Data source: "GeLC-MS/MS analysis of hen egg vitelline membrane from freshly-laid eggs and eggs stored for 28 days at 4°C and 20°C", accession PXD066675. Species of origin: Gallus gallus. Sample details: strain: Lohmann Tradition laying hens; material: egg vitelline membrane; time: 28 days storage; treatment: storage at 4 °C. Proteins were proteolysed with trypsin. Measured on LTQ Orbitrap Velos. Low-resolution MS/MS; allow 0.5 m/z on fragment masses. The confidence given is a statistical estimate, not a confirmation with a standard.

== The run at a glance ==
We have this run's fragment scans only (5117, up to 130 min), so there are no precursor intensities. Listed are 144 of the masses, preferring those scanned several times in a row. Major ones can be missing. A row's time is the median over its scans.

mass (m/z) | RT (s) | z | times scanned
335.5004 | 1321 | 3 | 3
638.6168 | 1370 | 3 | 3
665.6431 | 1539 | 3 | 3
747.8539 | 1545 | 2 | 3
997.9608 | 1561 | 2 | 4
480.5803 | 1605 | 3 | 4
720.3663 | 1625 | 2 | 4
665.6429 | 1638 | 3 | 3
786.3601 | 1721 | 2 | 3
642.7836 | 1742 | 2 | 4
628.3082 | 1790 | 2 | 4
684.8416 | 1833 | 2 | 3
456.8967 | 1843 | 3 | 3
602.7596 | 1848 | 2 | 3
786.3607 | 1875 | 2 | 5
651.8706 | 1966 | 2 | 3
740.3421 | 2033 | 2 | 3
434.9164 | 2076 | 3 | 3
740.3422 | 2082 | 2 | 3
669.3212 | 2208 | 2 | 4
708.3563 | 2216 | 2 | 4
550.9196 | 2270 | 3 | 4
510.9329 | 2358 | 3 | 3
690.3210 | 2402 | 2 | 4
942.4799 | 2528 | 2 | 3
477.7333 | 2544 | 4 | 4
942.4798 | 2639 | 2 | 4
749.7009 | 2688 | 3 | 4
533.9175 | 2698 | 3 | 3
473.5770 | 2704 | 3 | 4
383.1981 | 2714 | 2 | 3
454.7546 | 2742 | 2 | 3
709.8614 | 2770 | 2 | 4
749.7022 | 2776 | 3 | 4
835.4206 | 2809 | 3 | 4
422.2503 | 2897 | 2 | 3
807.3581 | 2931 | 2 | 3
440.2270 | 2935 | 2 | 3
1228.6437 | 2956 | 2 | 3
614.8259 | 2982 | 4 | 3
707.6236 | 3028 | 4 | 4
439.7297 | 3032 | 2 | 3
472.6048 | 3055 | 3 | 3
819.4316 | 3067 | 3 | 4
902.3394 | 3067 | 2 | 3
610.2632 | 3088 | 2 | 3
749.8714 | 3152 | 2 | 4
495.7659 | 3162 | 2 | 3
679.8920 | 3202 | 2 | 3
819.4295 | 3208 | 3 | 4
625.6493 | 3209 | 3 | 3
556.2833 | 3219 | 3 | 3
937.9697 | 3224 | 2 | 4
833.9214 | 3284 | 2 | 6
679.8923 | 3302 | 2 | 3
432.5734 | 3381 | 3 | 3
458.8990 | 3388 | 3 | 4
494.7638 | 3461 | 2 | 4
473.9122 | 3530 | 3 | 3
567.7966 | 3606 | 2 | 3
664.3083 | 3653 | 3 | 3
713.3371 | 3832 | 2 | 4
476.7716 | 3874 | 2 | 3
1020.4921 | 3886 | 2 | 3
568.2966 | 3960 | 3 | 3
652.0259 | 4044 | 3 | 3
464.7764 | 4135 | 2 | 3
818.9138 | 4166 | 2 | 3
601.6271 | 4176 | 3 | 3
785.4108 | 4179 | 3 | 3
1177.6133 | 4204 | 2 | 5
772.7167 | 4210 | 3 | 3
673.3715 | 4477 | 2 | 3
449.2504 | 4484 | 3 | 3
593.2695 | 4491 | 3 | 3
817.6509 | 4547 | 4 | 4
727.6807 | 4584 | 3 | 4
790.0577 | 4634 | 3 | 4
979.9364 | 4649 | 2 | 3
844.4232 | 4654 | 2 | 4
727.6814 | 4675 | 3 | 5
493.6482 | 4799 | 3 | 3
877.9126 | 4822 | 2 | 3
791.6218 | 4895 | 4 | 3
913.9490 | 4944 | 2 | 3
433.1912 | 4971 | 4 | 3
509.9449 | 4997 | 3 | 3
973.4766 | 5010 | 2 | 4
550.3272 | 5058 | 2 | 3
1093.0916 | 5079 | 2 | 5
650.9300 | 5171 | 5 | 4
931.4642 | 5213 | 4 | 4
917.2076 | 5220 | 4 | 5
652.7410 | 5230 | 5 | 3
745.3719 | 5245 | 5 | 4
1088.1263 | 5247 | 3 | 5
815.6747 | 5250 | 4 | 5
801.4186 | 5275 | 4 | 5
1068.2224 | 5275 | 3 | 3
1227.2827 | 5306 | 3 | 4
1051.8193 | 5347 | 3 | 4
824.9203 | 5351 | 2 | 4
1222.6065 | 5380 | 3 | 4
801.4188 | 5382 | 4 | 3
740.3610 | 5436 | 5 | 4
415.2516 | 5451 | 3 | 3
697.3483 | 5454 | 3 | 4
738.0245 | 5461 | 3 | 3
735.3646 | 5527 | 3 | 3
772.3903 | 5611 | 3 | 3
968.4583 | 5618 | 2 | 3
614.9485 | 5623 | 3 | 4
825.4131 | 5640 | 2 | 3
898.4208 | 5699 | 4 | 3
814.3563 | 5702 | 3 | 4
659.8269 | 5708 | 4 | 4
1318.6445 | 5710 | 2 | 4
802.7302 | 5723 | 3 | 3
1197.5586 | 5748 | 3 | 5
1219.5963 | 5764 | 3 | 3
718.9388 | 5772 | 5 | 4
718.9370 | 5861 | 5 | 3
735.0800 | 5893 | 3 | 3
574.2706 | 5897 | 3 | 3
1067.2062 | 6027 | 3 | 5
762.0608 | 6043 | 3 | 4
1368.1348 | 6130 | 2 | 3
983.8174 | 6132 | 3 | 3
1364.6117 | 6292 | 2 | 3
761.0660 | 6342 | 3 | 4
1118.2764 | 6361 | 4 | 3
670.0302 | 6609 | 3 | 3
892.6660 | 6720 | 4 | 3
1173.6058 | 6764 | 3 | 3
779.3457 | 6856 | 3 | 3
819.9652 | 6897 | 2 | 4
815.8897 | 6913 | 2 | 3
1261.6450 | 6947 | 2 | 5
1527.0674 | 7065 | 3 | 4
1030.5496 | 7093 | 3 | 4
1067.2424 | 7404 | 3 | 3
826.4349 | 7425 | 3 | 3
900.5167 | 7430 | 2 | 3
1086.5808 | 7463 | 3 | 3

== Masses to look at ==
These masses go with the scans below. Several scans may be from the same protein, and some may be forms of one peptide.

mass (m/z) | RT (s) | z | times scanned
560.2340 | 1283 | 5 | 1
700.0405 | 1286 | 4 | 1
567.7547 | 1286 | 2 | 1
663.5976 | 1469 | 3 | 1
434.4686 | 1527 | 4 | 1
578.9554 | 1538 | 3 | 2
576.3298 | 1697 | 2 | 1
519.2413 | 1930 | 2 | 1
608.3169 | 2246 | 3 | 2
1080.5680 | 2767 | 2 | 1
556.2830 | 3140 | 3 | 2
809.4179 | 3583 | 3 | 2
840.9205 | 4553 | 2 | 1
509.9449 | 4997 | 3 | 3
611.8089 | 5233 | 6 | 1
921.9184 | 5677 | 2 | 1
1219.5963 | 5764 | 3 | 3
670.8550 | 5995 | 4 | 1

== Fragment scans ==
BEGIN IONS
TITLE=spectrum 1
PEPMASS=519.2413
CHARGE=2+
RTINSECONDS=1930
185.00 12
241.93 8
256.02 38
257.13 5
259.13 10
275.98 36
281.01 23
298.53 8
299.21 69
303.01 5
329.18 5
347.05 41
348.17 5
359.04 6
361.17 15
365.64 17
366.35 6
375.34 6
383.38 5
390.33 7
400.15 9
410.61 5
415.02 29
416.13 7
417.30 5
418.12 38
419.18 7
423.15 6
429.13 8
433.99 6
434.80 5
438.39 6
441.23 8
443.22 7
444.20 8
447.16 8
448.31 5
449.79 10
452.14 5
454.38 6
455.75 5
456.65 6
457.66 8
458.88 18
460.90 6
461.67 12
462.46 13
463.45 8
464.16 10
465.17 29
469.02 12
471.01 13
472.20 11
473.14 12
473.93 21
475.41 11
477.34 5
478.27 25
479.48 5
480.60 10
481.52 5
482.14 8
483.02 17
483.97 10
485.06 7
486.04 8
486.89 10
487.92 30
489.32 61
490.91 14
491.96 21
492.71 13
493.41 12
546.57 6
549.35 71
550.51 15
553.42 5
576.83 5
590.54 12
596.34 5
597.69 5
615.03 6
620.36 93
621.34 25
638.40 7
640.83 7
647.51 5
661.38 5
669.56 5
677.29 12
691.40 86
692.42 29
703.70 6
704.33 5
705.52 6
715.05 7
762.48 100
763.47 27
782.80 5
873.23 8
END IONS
Interpretation: DC(+57.02)AAAGMTLK (prob. 0.99)
Protein: Mucin-5B (MUC5B, Q98UI9)
What each peak is: 275.98: b2; 329.18: b3-18; 347.05: b3; 361.17: y3; 400.15: b4-18; 418.12: b4; 419.18: b4 M+1; 489.32: b5; 549.35: y5; 550.51: y5 M+1; 620.36: y6; 621.34: y6 M+1; 677.29: b7; 691.40: y7; 692.42: y7 M+1; 762.48: y8; 763.47: y8 M+1

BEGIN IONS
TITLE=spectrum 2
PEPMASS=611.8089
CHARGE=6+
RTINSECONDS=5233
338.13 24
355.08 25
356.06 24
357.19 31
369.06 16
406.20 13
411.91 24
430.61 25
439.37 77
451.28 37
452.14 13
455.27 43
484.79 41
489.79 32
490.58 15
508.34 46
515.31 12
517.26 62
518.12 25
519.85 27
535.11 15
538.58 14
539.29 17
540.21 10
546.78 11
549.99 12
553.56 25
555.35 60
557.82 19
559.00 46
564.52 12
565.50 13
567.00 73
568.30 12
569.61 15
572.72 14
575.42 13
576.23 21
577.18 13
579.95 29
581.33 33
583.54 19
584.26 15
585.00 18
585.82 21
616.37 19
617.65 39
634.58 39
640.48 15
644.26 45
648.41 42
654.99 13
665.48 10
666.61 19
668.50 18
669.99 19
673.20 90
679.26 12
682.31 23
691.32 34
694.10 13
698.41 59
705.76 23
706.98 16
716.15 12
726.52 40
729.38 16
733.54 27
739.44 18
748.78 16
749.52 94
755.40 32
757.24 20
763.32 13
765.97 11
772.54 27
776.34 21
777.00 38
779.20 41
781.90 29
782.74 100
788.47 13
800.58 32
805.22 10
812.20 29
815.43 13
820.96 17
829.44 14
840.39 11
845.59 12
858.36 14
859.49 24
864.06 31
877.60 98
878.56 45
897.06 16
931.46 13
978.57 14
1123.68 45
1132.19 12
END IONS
Interpretation: HSSLNAAHNTVTFAAGLHEC(+57.02)GSVVQVTPDTLIYR (prob. 0.99)
Protein: Zona pellucida sperm-binding protein 3 (ZP3, P79762)
What each peak is: 338.13: y2; 439.37: y7(2+); 451.28: y3; 452.14: y3 M+1; 517.26: b10(2+); 539.29: b5; 564.52: y4; 567.00: b11(2+); 617.65: b12(2+); 665.48: y5; 726.52: b14(2+); 859.49: y7-18; 864.06: b25(3+); 877.60: y7; 878.56: y7 M+1; 978.57: y8; 1132.19: b22(2+)

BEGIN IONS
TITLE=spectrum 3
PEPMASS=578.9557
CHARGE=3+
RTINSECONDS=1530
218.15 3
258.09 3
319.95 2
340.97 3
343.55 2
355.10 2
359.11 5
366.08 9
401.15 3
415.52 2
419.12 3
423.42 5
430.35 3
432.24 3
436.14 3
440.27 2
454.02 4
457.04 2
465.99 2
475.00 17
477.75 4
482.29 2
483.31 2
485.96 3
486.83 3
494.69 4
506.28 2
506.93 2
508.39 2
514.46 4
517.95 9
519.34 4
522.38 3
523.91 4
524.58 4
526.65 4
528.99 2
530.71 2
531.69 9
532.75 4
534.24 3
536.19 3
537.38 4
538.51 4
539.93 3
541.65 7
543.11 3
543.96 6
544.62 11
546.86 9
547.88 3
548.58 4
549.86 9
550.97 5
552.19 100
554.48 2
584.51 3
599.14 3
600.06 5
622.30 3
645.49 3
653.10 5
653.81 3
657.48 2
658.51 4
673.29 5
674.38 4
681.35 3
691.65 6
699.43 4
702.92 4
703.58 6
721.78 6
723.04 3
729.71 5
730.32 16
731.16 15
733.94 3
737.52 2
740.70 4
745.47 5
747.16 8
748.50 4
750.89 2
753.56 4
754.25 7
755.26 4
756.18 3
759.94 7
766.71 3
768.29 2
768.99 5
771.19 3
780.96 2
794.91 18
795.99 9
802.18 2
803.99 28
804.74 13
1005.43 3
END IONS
Interpretation: KFNFHGNC(+57.02)HYVLAK (prob. 0.99)
Protein: Mucin-5B (MUC5B, Q98UI9)
What each peak is: 218.15: y2; 366.08: b6(2+) or y6(2+); 430.35: y4; 531.69: y9(2+); 537.38: b4; 730.32: y6 or y12(2+); 794.91: b13(2+); 803.99: y13(2+); 1005.43: b8

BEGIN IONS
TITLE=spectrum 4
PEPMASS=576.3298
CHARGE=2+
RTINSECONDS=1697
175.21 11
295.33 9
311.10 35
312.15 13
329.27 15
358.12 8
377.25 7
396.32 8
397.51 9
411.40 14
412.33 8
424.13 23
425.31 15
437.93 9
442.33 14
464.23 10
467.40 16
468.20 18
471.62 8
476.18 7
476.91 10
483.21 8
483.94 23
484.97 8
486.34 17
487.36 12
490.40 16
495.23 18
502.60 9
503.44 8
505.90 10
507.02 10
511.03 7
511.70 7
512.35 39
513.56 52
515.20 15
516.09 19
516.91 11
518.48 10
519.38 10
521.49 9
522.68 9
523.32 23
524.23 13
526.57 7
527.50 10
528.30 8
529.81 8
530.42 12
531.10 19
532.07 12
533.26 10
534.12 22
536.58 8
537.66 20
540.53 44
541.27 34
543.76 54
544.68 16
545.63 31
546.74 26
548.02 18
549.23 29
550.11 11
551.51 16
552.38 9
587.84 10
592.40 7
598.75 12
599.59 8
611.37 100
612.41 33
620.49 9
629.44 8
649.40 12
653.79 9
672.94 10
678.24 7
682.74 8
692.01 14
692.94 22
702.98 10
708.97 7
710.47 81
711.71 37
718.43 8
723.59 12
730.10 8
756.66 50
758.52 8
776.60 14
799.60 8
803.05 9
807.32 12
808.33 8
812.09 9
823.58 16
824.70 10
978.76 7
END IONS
Interpretation: EAQLVVTVHR (prob. 0.99)
Protein: Zona pellucida sperm-binding protein 3 (ZP3, P79762)
What each peak is: 175.21: y1; 311.10: b3-18; 329.27: b3; 411.40: y3; 424.13: b4-18; 442.33: b4; 512.35: y4; 523.32: b5-18; 541.27: b5; 611.37: y5; 612.41: y5 M+1; 710.47: y6; 823.58: y7; 824.70: y7 M+1

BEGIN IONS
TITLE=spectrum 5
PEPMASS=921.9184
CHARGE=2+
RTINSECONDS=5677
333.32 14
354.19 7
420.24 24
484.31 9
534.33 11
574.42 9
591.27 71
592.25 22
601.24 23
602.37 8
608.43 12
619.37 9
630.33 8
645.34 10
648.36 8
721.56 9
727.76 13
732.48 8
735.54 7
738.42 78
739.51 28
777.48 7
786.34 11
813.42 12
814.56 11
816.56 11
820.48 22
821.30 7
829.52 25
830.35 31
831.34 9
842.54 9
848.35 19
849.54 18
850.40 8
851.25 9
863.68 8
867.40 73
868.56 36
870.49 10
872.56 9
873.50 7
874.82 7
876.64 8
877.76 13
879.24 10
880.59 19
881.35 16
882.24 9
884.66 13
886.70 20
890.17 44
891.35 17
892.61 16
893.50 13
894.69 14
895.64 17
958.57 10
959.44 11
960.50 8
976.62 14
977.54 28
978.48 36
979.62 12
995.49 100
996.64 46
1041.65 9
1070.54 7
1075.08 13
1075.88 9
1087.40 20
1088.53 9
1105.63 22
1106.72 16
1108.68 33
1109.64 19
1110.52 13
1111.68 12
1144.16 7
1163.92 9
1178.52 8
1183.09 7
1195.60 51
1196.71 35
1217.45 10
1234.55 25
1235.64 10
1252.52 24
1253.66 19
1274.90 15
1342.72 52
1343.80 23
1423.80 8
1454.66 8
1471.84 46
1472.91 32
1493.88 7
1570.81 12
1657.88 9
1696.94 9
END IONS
Interpretation: GQSVEM(+15.99)SIQEFGNSWK (prob. 0.99)
Protein: Mucin-5B (MUC5B, Q98UI9)
What each peak is: 333.32: y2; 354.19: b4-18; 420.24: y3; 484.31: b5-17; 534.33: y4; 591.27: y5; 592.25: y5 M+1; 630.33: b6-18; 648.36: b6; 735.54: b7; 738.42: y6; 739.51: y6 M+1; 829.52: y14(2+); 830.35: b8-18; 831.34: b8-18 M+1; 848.35: b8; 867.40: y7; 868.56: y7 M+1; 958.57: b9-18; 959.44: b9-17; 960.50: b9-17 M+1; 976.62: b9; 977.54: y8-18; 995.49: y8; 996.64: y8 M+1; 1087.40: b10-18; 1105.63: b10; 1106.72: b10 M+1; 1108.68: y9; 1109.64: y9 M+1; 1178.52: y10-17; 1195.60: y10; 1196.71: y10 M+1; 1234.55: b11-18; 1235.64: b11-18 M+1; 1252.52: b11; 1253.66: b11 M+1; 1342.72: y11; 1343.80: y11 M+1; 1423.80: b13; 1454.66: y12-17; 1471.84: y12; 1472.91: y12 M+1; 1493.88: b14-17; 1570.81: y13; 1657.88: y14; 1696.94: b15

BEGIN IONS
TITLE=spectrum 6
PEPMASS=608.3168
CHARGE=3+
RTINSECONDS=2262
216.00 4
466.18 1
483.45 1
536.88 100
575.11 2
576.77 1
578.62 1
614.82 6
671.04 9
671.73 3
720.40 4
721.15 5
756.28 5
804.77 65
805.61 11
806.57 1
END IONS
Interpretation: TNPAVIPIEC(+57.02)HYPRR (prob. 0.90)
Protein: Zona pellucida sperm-binding protein 3 (ZP3, P79762)
What each peak is: 216.00: b2; 536.88: y13(3+); 671.04: y10(2+); 720.40: y11(2+); 756.28: y12(2+); 804.77: y13(2+)

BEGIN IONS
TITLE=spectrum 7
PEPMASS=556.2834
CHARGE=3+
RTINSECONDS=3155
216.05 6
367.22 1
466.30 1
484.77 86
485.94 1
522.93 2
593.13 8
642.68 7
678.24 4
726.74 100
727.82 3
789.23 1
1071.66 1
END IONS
Compared with scan 6, the neutral mass is about 156.10 Da lighter. Shared peaks include scan 6's b2. Shifted by that mass, divided by the ion's charge: scan 6's y10(2+) to 593.13 (y9(2+) here), y11(2+) to 642.68 (y10(2+) here), y12(2+) to 678.24 (y11(2+) here), y13(2+) to 726.74 (y12(2+) here), y13(3+) to 484.77 (y12(3+) here).
Interpretation: TNPAVIPIEC(+57.02)HYPR (prob. 0.90)
Protein: Zona pellucida sperm-binding protein 3 (ZP3, P79762)
What each peak is: 216.05: b2; 484.77: y12(3+); 593.13: y9(2+); 642.68: y10(2+); 678.24: y11(2+); 726.74: y12(2+)

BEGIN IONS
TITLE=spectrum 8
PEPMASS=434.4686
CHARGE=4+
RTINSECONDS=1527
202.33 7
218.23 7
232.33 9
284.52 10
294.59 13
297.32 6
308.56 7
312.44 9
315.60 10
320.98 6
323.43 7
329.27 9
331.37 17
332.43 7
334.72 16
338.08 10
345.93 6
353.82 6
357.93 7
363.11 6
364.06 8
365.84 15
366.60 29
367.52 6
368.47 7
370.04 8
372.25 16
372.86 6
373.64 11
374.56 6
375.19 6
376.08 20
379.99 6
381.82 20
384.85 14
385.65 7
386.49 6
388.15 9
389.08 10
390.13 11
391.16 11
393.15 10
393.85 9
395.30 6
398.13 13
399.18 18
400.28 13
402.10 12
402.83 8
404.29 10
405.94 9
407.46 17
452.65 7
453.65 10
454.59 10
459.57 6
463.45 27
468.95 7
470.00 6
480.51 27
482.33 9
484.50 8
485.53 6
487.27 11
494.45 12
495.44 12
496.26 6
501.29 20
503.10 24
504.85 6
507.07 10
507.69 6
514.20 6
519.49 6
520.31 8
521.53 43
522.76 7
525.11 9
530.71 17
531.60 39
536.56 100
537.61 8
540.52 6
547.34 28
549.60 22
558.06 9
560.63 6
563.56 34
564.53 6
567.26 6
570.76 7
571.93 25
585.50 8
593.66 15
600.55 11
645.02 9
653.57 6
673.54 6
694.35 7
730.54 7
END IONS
Interpretation: KFNFHGNC(+57.02)HYVLAK (prob. 0.99)
Protein: Mucin-5B (MUC5B, Q98UI9)
What each peak is: 218.23: y2; 331.37: y3; 372.25: b3-18; 390.13: b3; 503.10: y8(2+) or b8(2+); 531.60: y9(2+); 536.56: y13(3+); 571.93: b9(2+)

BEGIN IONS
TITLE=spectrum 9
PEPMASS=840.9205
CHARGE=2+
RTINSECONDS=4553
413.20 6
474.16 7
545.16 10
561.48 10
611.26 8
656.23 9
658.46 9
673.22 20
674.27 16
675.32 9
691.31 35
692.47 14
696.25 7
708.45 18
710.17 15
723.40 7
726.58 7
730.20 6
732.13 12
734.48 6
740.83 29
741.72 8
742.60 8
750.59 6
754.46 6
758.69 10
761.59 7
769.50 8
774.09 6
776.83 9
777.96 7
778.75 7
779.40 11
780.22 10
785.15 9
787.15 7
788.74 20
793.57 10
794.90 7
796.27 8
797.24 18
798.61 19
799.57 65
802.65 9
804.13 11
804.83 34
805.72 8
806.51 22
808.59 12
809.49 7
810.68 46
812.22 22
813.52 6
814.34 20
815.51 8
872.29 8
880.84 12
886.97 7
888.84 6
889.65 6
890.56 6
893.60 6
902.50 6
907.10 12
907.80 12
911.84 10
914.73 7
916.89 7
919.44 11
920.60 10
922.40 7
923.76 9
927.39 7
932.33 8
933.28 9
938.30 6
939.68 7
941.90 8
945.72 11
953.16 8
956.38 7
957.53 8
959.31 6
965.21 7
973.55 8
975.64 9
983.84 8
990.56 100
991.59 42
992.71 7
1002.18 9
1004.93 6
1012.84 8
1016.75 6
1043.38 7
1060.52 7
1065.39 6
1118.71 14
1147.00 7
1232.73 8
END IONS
Interpretation: EAFTNQPNAFSVVTR (prob. 0.99)
Protein: Filamin B (FLNB, A0A1D5NYG3)
What each peak is: 561.48: y5; 691.31: b6; 692.47: b6 M+1; 708.45: y6; 779.40: y7; 893.60: y8; 902.50: b8; 956.38: b9-17; 990.56: y9; 991.59: y9 M+1; 1118.71: y10; 1232.73: y11

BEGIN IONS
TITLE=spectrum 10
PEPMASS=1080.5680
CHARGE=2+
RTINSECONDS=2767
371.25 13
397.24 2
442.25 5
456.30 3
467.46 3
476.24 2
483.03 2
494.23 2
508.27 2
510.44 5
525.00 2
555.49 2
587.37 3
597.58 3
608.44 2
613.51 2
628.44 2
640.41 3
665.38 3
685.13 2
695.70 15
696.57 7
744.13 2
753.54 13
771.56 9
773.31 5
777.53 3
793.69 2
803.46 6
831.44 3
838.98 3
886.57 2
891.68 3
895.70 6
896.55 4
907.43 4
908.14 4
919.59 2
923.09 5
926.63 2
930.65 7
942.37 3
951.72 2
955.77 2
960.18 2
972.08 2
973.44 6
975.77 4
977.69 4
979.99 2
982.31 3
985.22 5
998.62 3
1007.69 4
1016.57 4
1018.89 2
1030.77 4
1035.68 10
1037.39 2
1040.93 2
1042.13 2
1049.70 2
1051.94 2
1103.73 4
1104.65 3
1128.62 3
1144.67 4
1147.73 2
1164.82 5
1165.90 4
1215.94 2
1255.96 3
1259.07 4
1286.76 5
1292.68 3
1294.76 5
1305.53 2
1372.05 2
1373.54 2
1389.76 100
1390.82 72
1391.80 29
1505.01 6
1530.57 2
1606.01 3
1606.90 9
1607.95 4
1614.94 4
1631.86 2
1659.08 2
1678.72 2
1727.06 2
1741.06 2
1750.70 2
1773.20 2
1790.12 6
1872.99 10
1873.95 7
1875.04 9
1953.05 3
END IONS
Interpretation: IQEIATDPGAEKNYKVDLR (prob. 0.99)
Protein: Mucin-5B (MUC5B, Q98UI9)
What each peak is: 371.25: b3; 456.30: a4; 467.46: b4-17; 555.49: b5; 695.70: y12(2+); 753.54: b7-18; 771.56: b7; 793.69: y6; 895.70: y16(2+); 960.18: y17(2+); 1035.68: y8; 1147.73: y9-17; 1164.82: y9; 1165.90: y9 M+1; 1292.68: y11; 1389.76: y12; 1390.82: y12 M+1; 1505.01: y13; 1606.01: y14; 1790.12: y16; 1872.99: b17; 1873.95: b17 M+1

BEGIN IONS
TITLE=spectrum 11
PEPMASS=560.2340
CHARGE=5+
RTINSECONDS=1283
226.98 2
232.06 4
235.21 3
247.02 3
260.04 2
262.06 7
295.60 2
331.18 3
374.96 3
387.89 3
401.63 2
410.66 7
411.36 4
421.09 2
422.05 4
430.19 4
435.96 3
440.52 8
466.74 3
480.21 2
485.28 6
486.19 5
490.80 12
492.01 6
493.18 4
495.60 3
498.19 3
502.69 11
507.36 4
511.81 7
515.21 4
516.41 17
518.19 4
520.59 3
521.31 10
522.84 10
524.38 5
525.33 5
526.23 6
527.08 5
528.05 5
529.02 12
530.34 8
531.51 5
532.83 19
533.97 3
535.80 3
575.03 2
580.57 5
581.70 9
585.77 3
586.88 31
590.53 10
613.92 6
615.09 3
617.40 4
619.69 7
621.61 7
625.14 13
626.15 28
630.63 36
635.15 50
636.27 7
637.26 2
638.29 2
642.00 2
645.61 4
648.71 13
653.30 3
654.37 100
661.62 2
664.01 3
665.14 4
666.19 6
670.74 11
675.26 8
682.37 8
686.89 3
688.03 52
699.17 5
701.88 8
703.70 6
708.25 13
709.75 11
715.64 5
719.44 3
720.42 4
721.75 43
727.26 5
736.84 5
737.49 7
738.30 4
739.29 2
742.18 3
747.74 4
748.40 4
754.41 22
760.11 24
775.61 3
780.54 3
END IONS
Interpretation: TC(+57.02)C(+57.02)VDTTSDFHTC(+57.02)QDKGGHC(+57.02)VSPK (prob. 0.99)
Protein: Gallinacin-11 (GAL11, Q6IV20)
What each peak is: 262.06: b2; 331.18: y3; 422.05: b3; 430.19: y4; 521.31: b4; 586.88: y15(3+); 590.53: y5; 625.14: y16(3+); 654.37: y17(3+); 688.03: y18(3+); 721.75: y19(3+); 727.26: y6

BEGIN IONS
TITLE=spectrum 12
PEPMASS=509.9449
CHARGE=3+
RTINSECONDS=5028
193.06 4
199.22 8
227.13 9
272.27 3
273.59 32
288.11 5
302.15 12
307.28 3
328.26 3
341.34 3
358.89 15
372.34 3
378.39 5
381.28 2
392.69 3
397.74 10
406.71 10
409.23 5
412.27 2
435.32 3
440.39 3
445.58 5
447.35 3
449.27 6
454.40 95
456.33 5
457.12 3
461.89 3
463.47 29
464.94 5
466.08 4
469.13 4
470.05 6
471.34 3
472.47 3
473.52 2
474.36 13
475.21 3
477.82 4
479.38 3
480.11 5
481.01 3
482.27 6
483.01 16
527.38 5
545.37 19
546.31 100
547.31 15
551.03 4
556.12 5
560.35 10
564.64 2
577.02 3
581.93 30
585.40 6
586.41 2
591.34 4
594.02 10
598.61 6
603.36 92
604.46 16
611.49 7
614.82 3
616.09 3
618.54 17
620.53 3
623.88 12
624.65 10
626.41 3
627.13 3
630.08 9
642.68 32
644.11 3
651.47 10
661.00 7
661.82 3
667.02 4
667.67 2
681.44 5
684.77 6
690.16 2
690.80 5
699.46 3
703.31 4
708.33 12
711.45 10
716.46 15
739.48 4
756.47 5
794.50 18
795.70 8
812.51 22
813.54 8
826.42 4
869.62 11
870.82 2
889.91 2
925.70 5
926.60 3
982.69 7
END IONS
Interpretation: LINAADLTLGPAAC(+57.02)K (prob. 0.99)
Protein: Zona pellucida sperm-binding protein 3 (ZP3, P79762)
What each peak is: 199.22: a2; 227.13: b2; 273.59: y5(2+); 302.15: y6(2+); 307.28: y2; 341.34: b3; 358.89: y7(2+); 397.74: b8-18(2+); 406.71: b8(2+); 409.23: y8(2+); 412.27: b4; 449.27: y4; 454.40: b9-18(2+); 463.47: b9(2+); 483.01: b10-18(2+); 546.31: y5; 547.31: y5 M+1; 603.36: y6; 604.46: y6 M+1; 651.47: y13(2+); 708.33: y14(2+); 711.45: b7; 716.46: y7; 794.50: b8-18; 812.51: b8; 813.54: b8 M+1; 982.69: b10

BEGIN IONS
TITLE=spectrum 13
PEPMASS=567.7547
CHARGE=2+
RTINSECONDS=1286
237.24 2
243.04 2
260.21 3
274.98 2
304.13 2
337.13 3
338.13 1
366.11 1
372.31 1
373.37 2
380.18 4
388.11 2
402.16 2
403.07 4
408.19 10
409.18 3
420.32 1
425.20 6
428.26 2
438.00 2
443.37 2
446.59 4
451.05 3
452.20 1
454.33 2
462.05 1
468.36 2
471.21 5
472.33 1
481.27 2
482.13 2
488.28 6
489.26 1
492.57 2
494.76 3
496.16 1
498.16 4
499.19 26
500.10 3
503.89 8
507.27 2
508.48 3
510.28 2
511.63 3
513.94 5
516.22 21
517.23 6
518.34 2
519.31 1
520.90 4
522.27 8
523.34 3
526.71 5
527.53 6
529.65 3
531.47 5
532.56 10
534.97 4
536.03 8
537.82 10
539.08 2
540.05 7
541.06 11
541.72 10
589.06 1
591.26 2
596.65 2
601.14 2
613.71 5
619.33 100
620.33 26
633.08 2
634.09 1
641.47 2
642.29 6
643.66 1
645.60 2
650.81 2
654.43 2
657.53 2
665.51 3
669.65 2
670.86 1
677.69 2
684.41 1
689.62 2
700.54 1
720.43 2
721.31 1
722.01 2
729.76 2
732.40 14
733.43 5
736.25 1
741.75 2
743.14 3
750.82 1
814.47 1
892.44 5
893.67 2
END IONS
Interpretation: AGNC(+57.02)LPAM(+15.99)ER (prob. 0.99)
Protein: Mucin-6 (MUC6, F1NBL0)
What each peak is: 243.04: b3; 304.13: y2; 403.07: b4; 488.28: a5; 498.16: b5-18; 499.19: b5-17; 500.10: b5-17 M+1; 516.22: b5; 517.23: b5 M+1; 522.27: y4; 523.34: y4 M+1; 532.56: y9(2+); 619.33: y5; 620.33: y5 M+1; 732.40: y6; 733.43: y6 M+1; 892.44: y7

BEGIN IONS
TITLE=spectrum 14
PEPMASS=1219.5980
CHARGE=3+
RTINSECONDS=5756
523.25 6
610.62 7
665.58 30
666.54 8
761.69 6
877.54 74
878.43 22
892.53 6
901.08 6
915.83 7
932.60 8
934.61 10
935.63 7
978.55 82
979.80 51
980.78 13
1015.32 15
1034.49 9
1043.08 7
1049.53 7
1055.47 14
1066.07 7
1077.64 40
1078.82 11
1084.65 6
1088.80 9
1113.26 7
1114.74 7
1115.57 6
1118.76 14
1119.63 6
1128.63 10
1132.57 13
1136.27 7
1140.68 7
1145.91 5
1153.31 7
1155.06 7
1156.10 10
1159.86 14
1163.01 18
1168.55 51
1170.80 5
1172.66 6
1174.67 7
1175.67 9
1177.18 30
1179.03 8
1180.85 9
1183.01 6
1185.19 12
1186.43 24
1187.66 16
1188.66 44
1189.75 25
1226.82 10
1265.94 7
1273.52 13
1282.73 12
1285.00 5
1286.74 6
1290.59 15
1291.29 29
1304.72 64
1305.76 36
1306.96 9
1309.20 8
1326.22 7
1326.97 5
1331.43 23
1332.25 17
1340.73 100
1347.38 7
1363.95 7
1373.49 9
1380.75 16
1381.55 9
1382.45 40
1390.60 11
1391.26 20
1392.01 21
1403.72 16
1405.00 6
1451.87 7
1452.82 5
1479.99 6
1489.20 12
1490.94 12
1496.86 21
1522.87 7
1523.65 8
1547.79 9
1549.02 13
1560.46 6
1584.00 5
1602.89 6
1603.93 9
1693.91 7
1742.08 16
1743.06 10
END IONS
Relative to scan 2, the neutral mass is about 9.04 Da lighter. Recurring here: scan 2's y5, y7 and y8.
Interpretation: HSSLNAAHNTVTFAAGLHEC(+47.98)GSVVQVTPDTLIYR (prob. 0.85)
Protein: Zona pellucida sperm-binding protein 3 (ZP3, P79762)
What each peak is: 665.58: y5; 666.54: y5 M+1; 877.54: y7; 878.43: y7 M+1; 932.60: b9; 978.55: y8; 1055.47: b20(2+); 1077.64: y9; 1078.82: y9 M+1; 1118.76: b22-18(2+); 1132.57: b11; 1177.18: b23(2+); 1188.66: y10-17; 1189.75: y10-17 M+1; 1226.82: b24(2+); 1286.74: y11-18; 1290.59: b25(2+); 1304.72: y11; 1305.76: y11 M+1; 1380.75: b13; 1390.60: b27(2+); 1403.72: y12; 1451.87: b14; 1452.82: b14 M+1; 1489.20: y27(2+); 1490.94: y13; 1496.86: b29(2+); 1522.87: b15; 1603.93: b31(2+); 1742.08: b33(2+)

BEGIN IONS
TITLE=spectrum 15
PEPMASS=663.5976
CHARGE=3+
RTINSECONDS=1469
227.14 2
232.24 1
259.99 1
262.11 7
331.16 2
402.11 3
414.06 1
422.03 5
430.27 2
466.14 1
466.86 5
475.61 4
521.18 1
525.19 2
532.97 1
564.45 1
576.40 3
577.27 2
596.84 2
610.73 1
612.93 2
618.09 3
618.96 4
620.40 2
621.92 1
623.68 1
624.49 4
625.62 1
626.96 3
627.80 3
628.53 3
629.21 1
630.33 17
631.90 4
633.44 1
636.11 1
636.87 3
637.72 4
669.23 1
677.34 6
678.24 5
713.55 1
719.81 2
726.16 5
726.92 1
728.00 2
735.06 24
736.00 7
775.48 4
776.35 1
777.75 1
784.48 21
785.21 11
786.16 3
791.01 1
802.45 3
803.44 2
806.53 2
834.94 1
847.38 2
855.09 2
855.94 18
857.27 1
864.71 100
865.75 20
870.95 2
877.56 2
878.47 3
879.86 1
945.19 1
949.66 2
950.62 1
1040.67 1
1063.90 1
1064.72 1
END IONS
Interpretation: TC(+57.02)C(+57.02)VDTTSDFHTC(+71.04)QDK (prob. 0.65)
Protein: Gallinacin-11 (GAL11, Q6IV20), if the peptide is right
What each peak is: 422.03: b3; 576.40: y9(2+); 626.96: y10(2+); 630.33: y15(3+); 677.34: y11(2+); 735.06: y12(2+); 784.48: y13(2+); 785.21: y6-17; 786.16: y6-17 M+1; 802.45: y6; 864.71: y14(2+) or b14(2+)

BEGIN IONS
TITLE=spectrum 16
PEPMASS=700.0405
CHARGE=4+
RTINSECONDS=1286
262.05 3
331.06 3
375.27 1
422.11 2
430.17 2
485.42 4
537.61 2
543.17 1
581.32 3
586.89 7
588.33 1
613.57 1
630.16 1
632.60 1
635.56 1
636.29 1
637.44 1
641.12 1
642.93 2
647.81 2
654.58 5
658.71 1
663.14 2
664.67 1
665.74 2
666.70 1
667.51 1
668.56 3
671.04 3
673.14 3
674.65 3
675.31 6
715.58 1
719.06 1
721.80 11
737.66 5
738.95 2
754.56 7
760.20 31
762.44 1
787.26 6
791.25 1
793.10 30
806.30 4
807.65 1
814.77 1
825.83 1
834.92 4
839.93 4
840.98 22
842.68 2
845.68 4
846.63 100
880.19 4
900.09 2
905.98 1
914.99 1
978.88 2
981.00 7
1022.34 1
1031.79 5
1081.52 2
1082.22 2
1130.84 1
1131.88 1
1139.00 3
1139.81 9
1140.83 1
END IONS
The same neutral mass as scan 11, at another charge and at about the same time. Shared peaks include scan 11's b2, b3, y3, y4 and y19(3+).
Interpretation: TC(+57.02)C(+57.02)VDTTSDFHTC(+57.02)QDKGGHC(+57.02)VSPK (prob. 0.99)
Protein: Gallinacin-11 (GAL11, Q6IV20)
What each peak is: 262.05: b2; 331.06: y3; 422.11: b3; 430.17: y4; 485.42: y9(2+); 721.80: y19(3+); 793.10: b13(2+); 840.98: y8; 1139.00: y20(2+)

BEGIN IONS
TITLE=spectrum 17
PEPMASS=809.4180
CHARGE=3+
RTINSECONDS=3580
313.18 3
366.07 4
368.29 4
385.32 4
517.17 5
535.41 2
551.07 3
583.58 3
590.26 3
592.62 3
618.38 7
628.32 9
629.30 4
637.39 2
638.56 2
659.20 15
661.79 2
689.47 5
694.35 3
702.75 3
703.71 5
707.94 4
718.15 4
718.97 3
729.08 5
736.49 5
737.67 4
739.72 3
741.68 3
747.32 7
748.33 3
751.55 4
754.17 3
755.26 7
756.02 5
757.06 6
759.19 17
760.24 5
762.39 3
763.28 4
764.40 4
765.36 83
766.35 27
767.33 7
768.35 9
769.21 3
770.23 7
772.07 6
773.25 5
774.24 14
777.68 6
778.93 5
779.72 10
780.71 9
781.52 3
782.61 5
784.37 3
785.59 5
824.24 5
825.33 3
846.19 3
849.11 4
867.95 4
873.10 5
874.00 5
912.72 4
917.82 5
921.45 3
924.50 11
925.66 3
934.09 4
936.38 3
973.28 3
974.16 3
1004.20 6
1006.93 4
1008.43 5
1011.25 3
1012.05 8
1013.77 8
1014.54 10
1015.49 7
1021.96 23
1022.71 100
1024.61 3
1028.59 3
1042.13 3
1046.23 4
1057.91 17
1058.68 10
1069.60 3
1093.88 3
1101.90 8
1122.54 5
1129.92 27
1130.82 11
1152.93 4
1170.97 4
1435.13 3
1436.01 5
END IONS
Interpretation: APGSAPVTVIYDNTNRPSNIPSR (prob. 0.90)
Protein: a variant or close relative of Ig-like domain-containing protein (A0A8V0ZZH6)
What each peak is: 313.18: b4; 628.32: y11(2+); 759.19: y13-17(2+); 1021.96: y18(2+); 1057.91: y19(2+); 1129.92: y21(2+)

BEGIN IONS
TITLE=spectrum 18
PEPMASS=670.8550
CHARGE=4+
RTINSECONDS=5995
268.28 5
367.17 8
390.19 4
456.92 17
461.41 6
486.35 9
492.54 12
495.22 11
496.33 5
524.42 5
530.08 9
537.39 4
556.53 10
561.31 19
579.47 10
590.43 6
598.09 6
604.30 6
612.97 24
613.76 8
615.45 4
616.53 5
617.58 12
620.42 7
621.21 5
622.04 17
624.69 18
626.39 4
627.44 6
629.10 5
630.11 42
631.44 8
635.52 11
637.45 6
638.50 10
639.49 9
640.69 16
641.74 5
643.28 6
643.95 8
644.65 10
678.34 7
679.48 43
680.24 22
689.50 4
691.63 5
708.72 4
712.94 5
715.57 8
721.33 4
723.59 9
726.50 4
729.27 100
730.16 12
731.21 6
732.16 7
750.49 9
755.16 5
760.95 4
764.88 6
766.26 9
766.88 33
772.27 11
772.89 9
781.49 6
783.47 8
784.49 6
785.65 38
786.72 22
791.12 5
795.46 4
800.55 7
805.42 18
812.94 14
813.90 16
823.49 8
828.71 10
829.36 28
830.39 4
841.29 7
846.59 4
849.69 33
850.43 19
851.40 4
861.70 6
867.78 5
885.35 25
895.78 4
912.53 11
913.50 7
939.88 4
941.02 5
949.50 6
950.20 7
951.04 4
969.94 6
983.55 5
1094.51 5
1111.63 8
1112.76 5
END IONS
Interpretation: PVAVQC(+57.02)QEAQLVVTVHRDLFGTGR (prob. 0.99)
Protein: Zona pellucida sperm-binding protein 3 (ZP3, P79762)
What each peak is: 268.28: b3; 367.17: b4; 390.19: y4; 495.22: b5; 537.39: y5; 579.47: y10(2+); 630.11: y11(2+); 679.48: y12(2+); 715.57: b19(3+); 729.27: y13(2+); 766.26: b7-17 or y20-18(3+); 772.27: y20(3+); 783.47: b7; 785.65: y14(2+); 805.42: y21(3+); 849.69: y15(2+); 885.35: y16(2+); 912.53: b8; 913.50: b8 M+1; 983.55: b9; 1094.51: b10-17; 1111.63: b10; 1112.76: b10 M+1

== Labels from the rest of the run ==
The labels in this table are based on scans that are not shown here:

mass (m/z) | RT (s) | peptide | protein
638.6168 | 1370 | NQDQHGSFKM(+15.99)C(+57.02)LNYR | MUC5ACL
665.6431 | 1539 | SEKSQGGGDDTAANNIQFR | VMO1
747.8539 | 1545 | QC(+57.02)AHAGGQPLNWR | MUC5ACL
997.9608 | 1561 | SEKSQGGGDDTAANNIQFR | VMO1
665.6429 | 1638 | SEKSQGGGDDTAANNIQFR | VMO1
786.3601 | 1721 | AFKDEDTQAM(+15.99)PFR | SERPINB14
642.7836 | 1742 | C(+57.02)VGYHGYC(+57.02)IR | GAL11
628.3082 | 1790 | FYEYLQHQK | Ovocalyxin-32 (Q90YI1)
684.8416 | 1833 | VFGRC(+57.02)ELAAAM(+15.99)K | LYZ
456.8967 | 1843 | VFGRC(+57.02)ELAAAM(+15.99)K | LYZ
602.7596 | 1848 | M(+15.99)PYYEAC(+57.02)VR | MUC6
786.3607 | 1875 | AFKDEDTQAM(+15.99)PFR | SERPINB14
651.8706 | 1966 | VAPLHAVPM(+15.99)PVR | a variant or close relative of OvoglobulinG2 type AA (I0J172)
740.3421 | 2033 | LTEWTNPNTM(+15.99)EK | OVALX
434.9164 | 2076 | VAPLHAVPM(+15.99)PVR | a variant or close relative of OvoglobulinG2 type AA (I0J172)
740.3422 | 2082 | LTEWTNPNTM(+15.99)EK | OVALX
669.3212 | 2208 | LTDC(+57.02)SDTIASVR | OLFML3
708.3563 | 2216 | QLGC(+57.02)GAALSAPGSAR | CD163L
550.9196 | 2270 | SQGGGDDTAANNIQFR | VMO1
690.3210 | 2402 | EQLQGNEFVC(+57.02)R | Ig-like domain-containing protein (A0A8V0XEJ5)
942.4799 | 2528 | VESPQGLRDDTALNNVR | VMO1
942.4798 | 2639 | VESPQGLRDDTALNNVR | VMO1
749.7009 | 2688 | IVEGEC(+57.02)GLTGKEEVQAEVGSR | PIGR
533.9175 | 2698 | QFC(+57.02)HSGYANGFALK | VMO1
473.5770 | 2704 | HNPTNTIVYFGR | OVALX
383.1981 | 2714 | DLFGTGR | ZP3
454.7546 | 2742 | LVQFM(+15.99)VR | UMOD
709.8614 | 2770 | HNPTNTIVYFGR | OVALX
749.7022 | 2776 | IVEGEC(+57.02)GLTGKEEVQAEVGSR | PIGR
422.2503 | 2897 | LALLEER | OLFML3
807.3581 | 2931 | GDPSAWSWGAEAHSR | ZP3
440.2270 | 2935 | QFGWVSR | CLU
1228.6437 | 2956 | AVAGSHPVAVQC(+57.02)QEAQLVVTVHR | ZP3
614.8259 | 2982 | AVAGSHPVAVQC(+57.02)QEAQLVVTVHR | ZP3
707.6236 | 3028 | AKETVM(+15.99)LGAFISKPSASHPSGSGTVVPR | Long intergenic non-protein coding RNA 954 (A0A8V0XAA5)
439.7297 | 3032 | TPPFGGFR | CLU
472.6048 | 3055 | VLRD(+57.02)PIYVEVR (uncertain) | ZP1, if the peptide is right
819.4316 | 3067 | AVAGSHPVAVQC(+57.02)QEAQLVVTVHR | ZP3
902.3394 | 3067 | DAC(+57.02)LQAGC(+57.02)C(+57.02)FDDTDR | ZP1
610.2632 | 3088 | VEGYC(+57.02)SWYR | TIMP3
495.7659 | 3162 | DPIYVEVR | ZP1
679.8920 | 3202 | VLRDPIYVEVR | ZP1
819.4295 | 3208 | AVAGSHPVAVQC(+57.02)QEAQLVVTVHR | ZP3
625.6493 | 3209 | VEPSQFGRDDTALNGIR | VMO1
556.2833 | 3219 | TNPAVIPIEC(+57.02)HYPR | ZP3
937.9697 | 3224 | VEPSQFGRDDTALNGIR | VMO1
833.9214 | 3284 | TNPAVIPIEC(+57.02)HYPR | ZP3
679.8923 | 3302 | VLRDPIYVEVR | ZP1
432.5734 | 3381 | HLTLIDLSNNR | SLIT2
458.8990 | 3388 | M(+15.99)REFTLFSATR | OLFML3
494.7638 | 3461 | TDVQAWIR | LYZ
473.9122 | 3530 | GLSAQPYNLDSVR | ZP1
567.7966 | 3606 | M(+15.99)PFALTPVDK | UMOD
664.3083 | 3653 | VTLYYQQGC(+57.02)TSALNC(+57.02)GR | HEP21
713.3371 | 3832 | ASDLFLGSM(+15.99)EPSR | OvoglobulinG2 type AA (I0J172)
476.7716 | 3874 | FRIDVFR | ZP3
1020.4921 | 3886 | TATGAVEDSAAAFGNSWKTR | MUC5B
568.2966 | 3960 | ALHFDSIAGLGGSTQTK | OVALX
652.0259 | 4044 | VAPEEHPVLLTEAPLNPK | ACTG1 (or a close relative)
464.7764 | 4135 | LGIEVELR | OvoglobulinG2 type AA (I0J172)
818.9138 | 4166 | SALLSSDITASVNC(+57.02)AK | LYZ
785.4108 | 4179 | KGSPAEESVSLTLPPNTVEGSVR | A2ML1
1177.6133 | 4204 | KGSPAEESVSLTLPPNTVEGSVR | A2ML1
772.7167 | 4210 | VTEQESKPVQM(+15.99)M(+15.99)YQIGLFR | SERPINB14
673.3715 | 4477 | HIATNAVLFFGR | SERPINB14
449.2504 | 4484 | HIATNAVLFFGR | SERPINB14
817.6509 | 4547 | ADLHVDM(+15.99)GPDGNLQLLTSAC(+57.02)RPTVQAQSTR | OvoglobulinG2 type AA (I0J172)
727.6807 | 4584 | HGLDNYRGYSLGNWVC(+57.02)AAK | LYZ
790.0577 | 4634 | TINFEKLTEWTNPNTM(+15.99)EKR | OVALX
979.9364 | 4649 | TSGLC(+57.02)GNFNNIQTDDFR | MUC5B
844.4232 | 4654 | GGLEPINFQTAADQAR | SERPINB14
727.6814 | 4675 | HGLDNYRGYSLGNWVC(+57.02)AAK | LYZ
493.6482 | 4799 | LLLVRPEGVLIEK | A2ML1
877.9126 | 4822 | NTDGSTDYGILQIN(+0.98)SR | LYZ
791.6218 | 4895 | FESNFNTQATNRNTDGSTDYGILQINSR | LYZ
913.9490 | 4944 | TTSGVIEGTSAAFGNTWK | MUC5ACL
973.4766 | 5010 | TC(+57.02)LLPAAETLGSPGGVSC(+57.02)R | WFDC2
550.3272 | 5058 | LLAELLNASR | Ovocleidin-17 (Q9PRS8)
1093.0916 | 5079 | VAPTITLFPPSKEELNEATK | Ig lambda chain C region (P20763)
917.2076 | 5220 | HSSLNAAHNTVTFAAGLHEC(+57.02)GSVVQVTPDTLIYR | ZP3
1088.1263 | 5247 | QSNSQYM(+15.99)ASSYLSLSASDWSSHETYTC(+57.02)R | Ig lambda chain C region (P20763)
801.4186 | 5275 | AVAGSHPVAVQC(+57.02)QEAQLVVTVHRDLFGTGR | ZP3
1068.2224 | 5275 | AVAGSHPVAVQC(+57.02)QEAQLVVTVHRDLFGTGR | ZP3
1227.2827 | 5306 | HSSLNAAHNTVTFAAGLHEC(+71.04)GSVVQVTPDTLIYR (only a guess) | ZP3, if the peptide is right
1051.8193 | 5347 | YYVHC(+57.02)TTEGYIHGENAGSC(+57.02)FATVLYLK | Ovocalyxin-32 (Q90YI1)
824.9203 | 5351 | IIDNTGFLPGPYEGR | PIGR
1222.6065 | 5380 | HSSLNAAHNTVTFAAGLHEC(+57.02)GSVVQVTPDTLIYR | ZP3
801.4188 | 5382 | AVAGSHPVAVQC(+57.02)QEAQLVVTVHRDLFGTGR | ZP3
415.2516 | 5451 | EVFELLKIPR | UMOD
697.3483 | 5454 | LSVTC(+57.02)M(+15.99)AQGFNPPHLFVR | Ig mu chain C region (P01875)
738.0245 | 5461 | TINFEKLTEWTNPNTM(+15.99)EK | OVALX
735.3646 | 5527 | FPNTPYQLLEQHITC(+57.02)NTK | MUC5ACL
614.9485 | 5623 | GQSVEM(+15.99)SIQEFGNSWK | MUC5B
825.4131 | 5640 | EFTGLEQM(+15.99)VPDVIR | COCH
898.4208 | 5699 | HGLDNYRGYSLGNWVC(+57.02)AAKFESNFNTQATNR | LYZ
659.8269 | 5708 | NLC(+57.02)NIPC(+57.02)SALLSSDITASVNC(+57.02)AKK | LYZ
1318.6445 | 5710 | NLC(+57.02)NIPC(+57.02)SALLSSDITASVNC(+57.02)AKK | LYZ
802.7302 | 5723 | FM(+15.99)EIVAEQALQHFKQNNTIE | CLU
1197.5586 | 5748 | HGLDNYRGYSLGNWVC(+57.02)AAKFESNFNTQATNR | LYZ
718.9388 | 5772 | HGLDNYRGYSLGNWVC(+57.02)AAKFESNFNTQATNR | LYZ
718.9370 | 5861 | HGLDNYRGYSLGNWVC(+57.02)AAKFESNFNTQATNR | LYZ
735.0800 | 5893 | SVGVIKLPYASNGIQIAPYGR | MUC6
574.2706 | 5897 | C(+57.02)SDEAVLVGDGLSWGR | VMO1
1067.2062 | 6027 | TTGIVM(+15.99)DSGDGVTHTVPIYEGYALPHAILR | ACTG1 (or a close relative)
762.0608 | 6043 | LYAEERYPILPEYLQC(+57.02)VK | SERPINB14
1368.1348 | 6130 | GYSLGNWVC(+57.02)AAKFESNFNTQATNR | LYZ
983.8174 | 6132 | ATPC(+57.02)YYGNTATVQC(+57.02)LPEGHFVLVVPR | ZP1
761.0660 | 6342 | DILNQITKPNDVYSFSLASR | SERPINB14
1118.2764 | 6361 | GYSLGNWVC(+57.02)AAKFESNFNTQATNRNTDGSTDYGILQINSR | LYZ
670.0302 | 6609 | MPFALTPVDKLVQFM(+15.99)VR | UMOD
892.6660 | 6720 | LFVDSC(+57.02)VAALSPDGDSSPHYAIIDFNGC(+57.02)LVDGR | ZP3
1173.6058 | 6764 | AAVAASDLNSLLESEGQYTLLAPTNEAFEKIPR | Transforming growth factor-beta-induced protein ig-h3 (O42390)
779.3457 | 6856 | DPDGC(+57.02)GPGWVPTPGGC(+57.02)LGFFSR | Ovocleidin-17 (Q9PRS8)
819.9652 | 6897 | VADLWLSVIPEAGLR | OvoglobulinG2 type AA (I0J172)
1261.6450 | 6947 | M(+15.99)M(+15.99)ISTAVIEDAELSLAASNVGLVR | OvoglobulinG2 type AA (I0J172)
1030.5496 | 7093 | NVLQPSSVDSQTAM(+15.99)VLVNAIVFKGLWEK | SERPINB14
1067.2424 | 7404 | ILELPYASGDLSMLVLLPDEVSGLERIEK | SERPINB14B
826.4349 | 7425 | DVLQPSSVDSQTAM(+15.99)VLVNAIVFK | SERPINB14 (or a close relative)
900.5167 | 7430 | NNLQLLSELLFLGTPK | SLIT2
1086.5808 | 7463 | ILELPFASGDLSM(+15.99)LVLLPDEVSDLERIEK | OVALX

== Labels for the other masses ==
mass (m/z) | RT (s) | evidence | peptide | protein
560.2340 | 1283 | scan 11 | TC(+57.02)C(+57.02)VDTTSDFHTC(+57.02)QDKGGHC(+57.02)VSPK | GAL11
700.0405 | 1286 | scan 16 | TC(+57.02)C(+57.02)VDTTSDFHTC(+57.02)QDKGGHC(+57.02)VSPK | GAL11
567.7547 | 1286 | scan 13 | AGNC(+57.02)LPAM(+15.99)ER | MUC6
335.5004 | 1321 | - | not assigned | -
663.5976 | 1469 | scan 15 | TC(+57.02)C(+57.02)VDTTSDFHTC(+71.04)QDK (uncertain) | GAL11, if the peptide is right
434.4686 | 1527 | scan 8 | KFNFHGNC(+57.02)HYVLAK | MUC5B
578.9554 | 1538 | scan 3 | KFNFHGNC(+57.02)HYVLAK | MUC5B
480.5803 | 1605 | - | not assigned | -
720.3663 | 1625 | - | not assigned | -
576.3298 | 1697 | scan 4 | EAQLVVTVHR | ZP3
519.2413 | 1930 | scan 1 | DC(+57.02)AAAGMTLK | MUC5B
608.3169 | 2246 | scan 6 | TNPAVIPIEC(+57.02)HYPRR | ZP3
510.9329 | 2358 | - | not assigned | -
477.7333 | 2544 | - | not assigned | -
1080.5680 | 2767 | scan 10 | IQEIATDPGAEKNYKVDLR | MUC5B
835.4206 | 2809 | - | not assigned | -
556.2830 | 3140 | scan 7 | TNPAVIPIEC(+57.02)HYPR | ZP3
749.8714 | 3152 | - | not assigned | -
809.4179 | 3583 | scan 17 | APGSAPVTVIYDNTNRPSNIPSR | a variant or close relative of Ig-like domain-containing protein (A0A8V0ZZH6)
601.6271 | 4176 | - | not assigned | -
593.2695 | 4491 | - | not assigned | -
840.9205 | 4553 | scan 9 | EAFTNQPNAFSVVTR | FLNB
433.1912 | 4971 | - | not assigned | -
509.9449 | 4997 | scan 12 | LINAADLTLGPAAC(+57.02)K | ZP3
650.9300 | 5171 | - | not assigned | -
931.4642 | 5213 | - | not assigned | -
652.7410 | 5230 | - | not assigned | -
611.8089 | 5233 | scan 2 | HSSLNAAHNTVTFAAGLHEC(+57.02)GSVVQVTPDTLIYR | ZP3
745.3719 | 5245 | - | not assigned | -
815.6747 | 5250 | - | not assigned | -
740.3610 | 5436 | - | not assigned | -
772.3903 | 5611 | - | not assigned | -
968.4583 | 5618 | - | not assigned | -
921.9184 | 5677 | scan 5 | GQSVEM(+15.99)SIQEFGNSWK | MUC5B
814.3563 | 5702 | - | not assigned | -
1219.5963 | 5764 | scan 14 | HSSLNAAHNTVTFAAGLHEC(+47.98)GSVVQVTPDTLIYR | ZP3
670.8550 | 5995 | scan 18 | PVAVQC(+57.02)QEAQLVVTVHRDLFGTGR | ZP3
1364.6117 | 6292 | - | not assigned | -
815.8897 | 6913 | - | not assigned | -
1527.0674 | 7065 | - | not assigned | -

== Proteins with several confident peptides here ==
- Scans 1, 3, 5, 8 and 10: 4 peptides of Mucin-5B (MUC5B, Q98UI9). These scans cover residues 415-428, 644-653, 941-959 and 1012-1027 of its 2108 residues.
- Scans 2, 4, 6, 7, 12, 14 and 18: 6 peptides of Zona pellucida sperm-binding protein 3 (ZP3, P79762). These scans cover residues 53-125 and 143-157 of its 437 residues.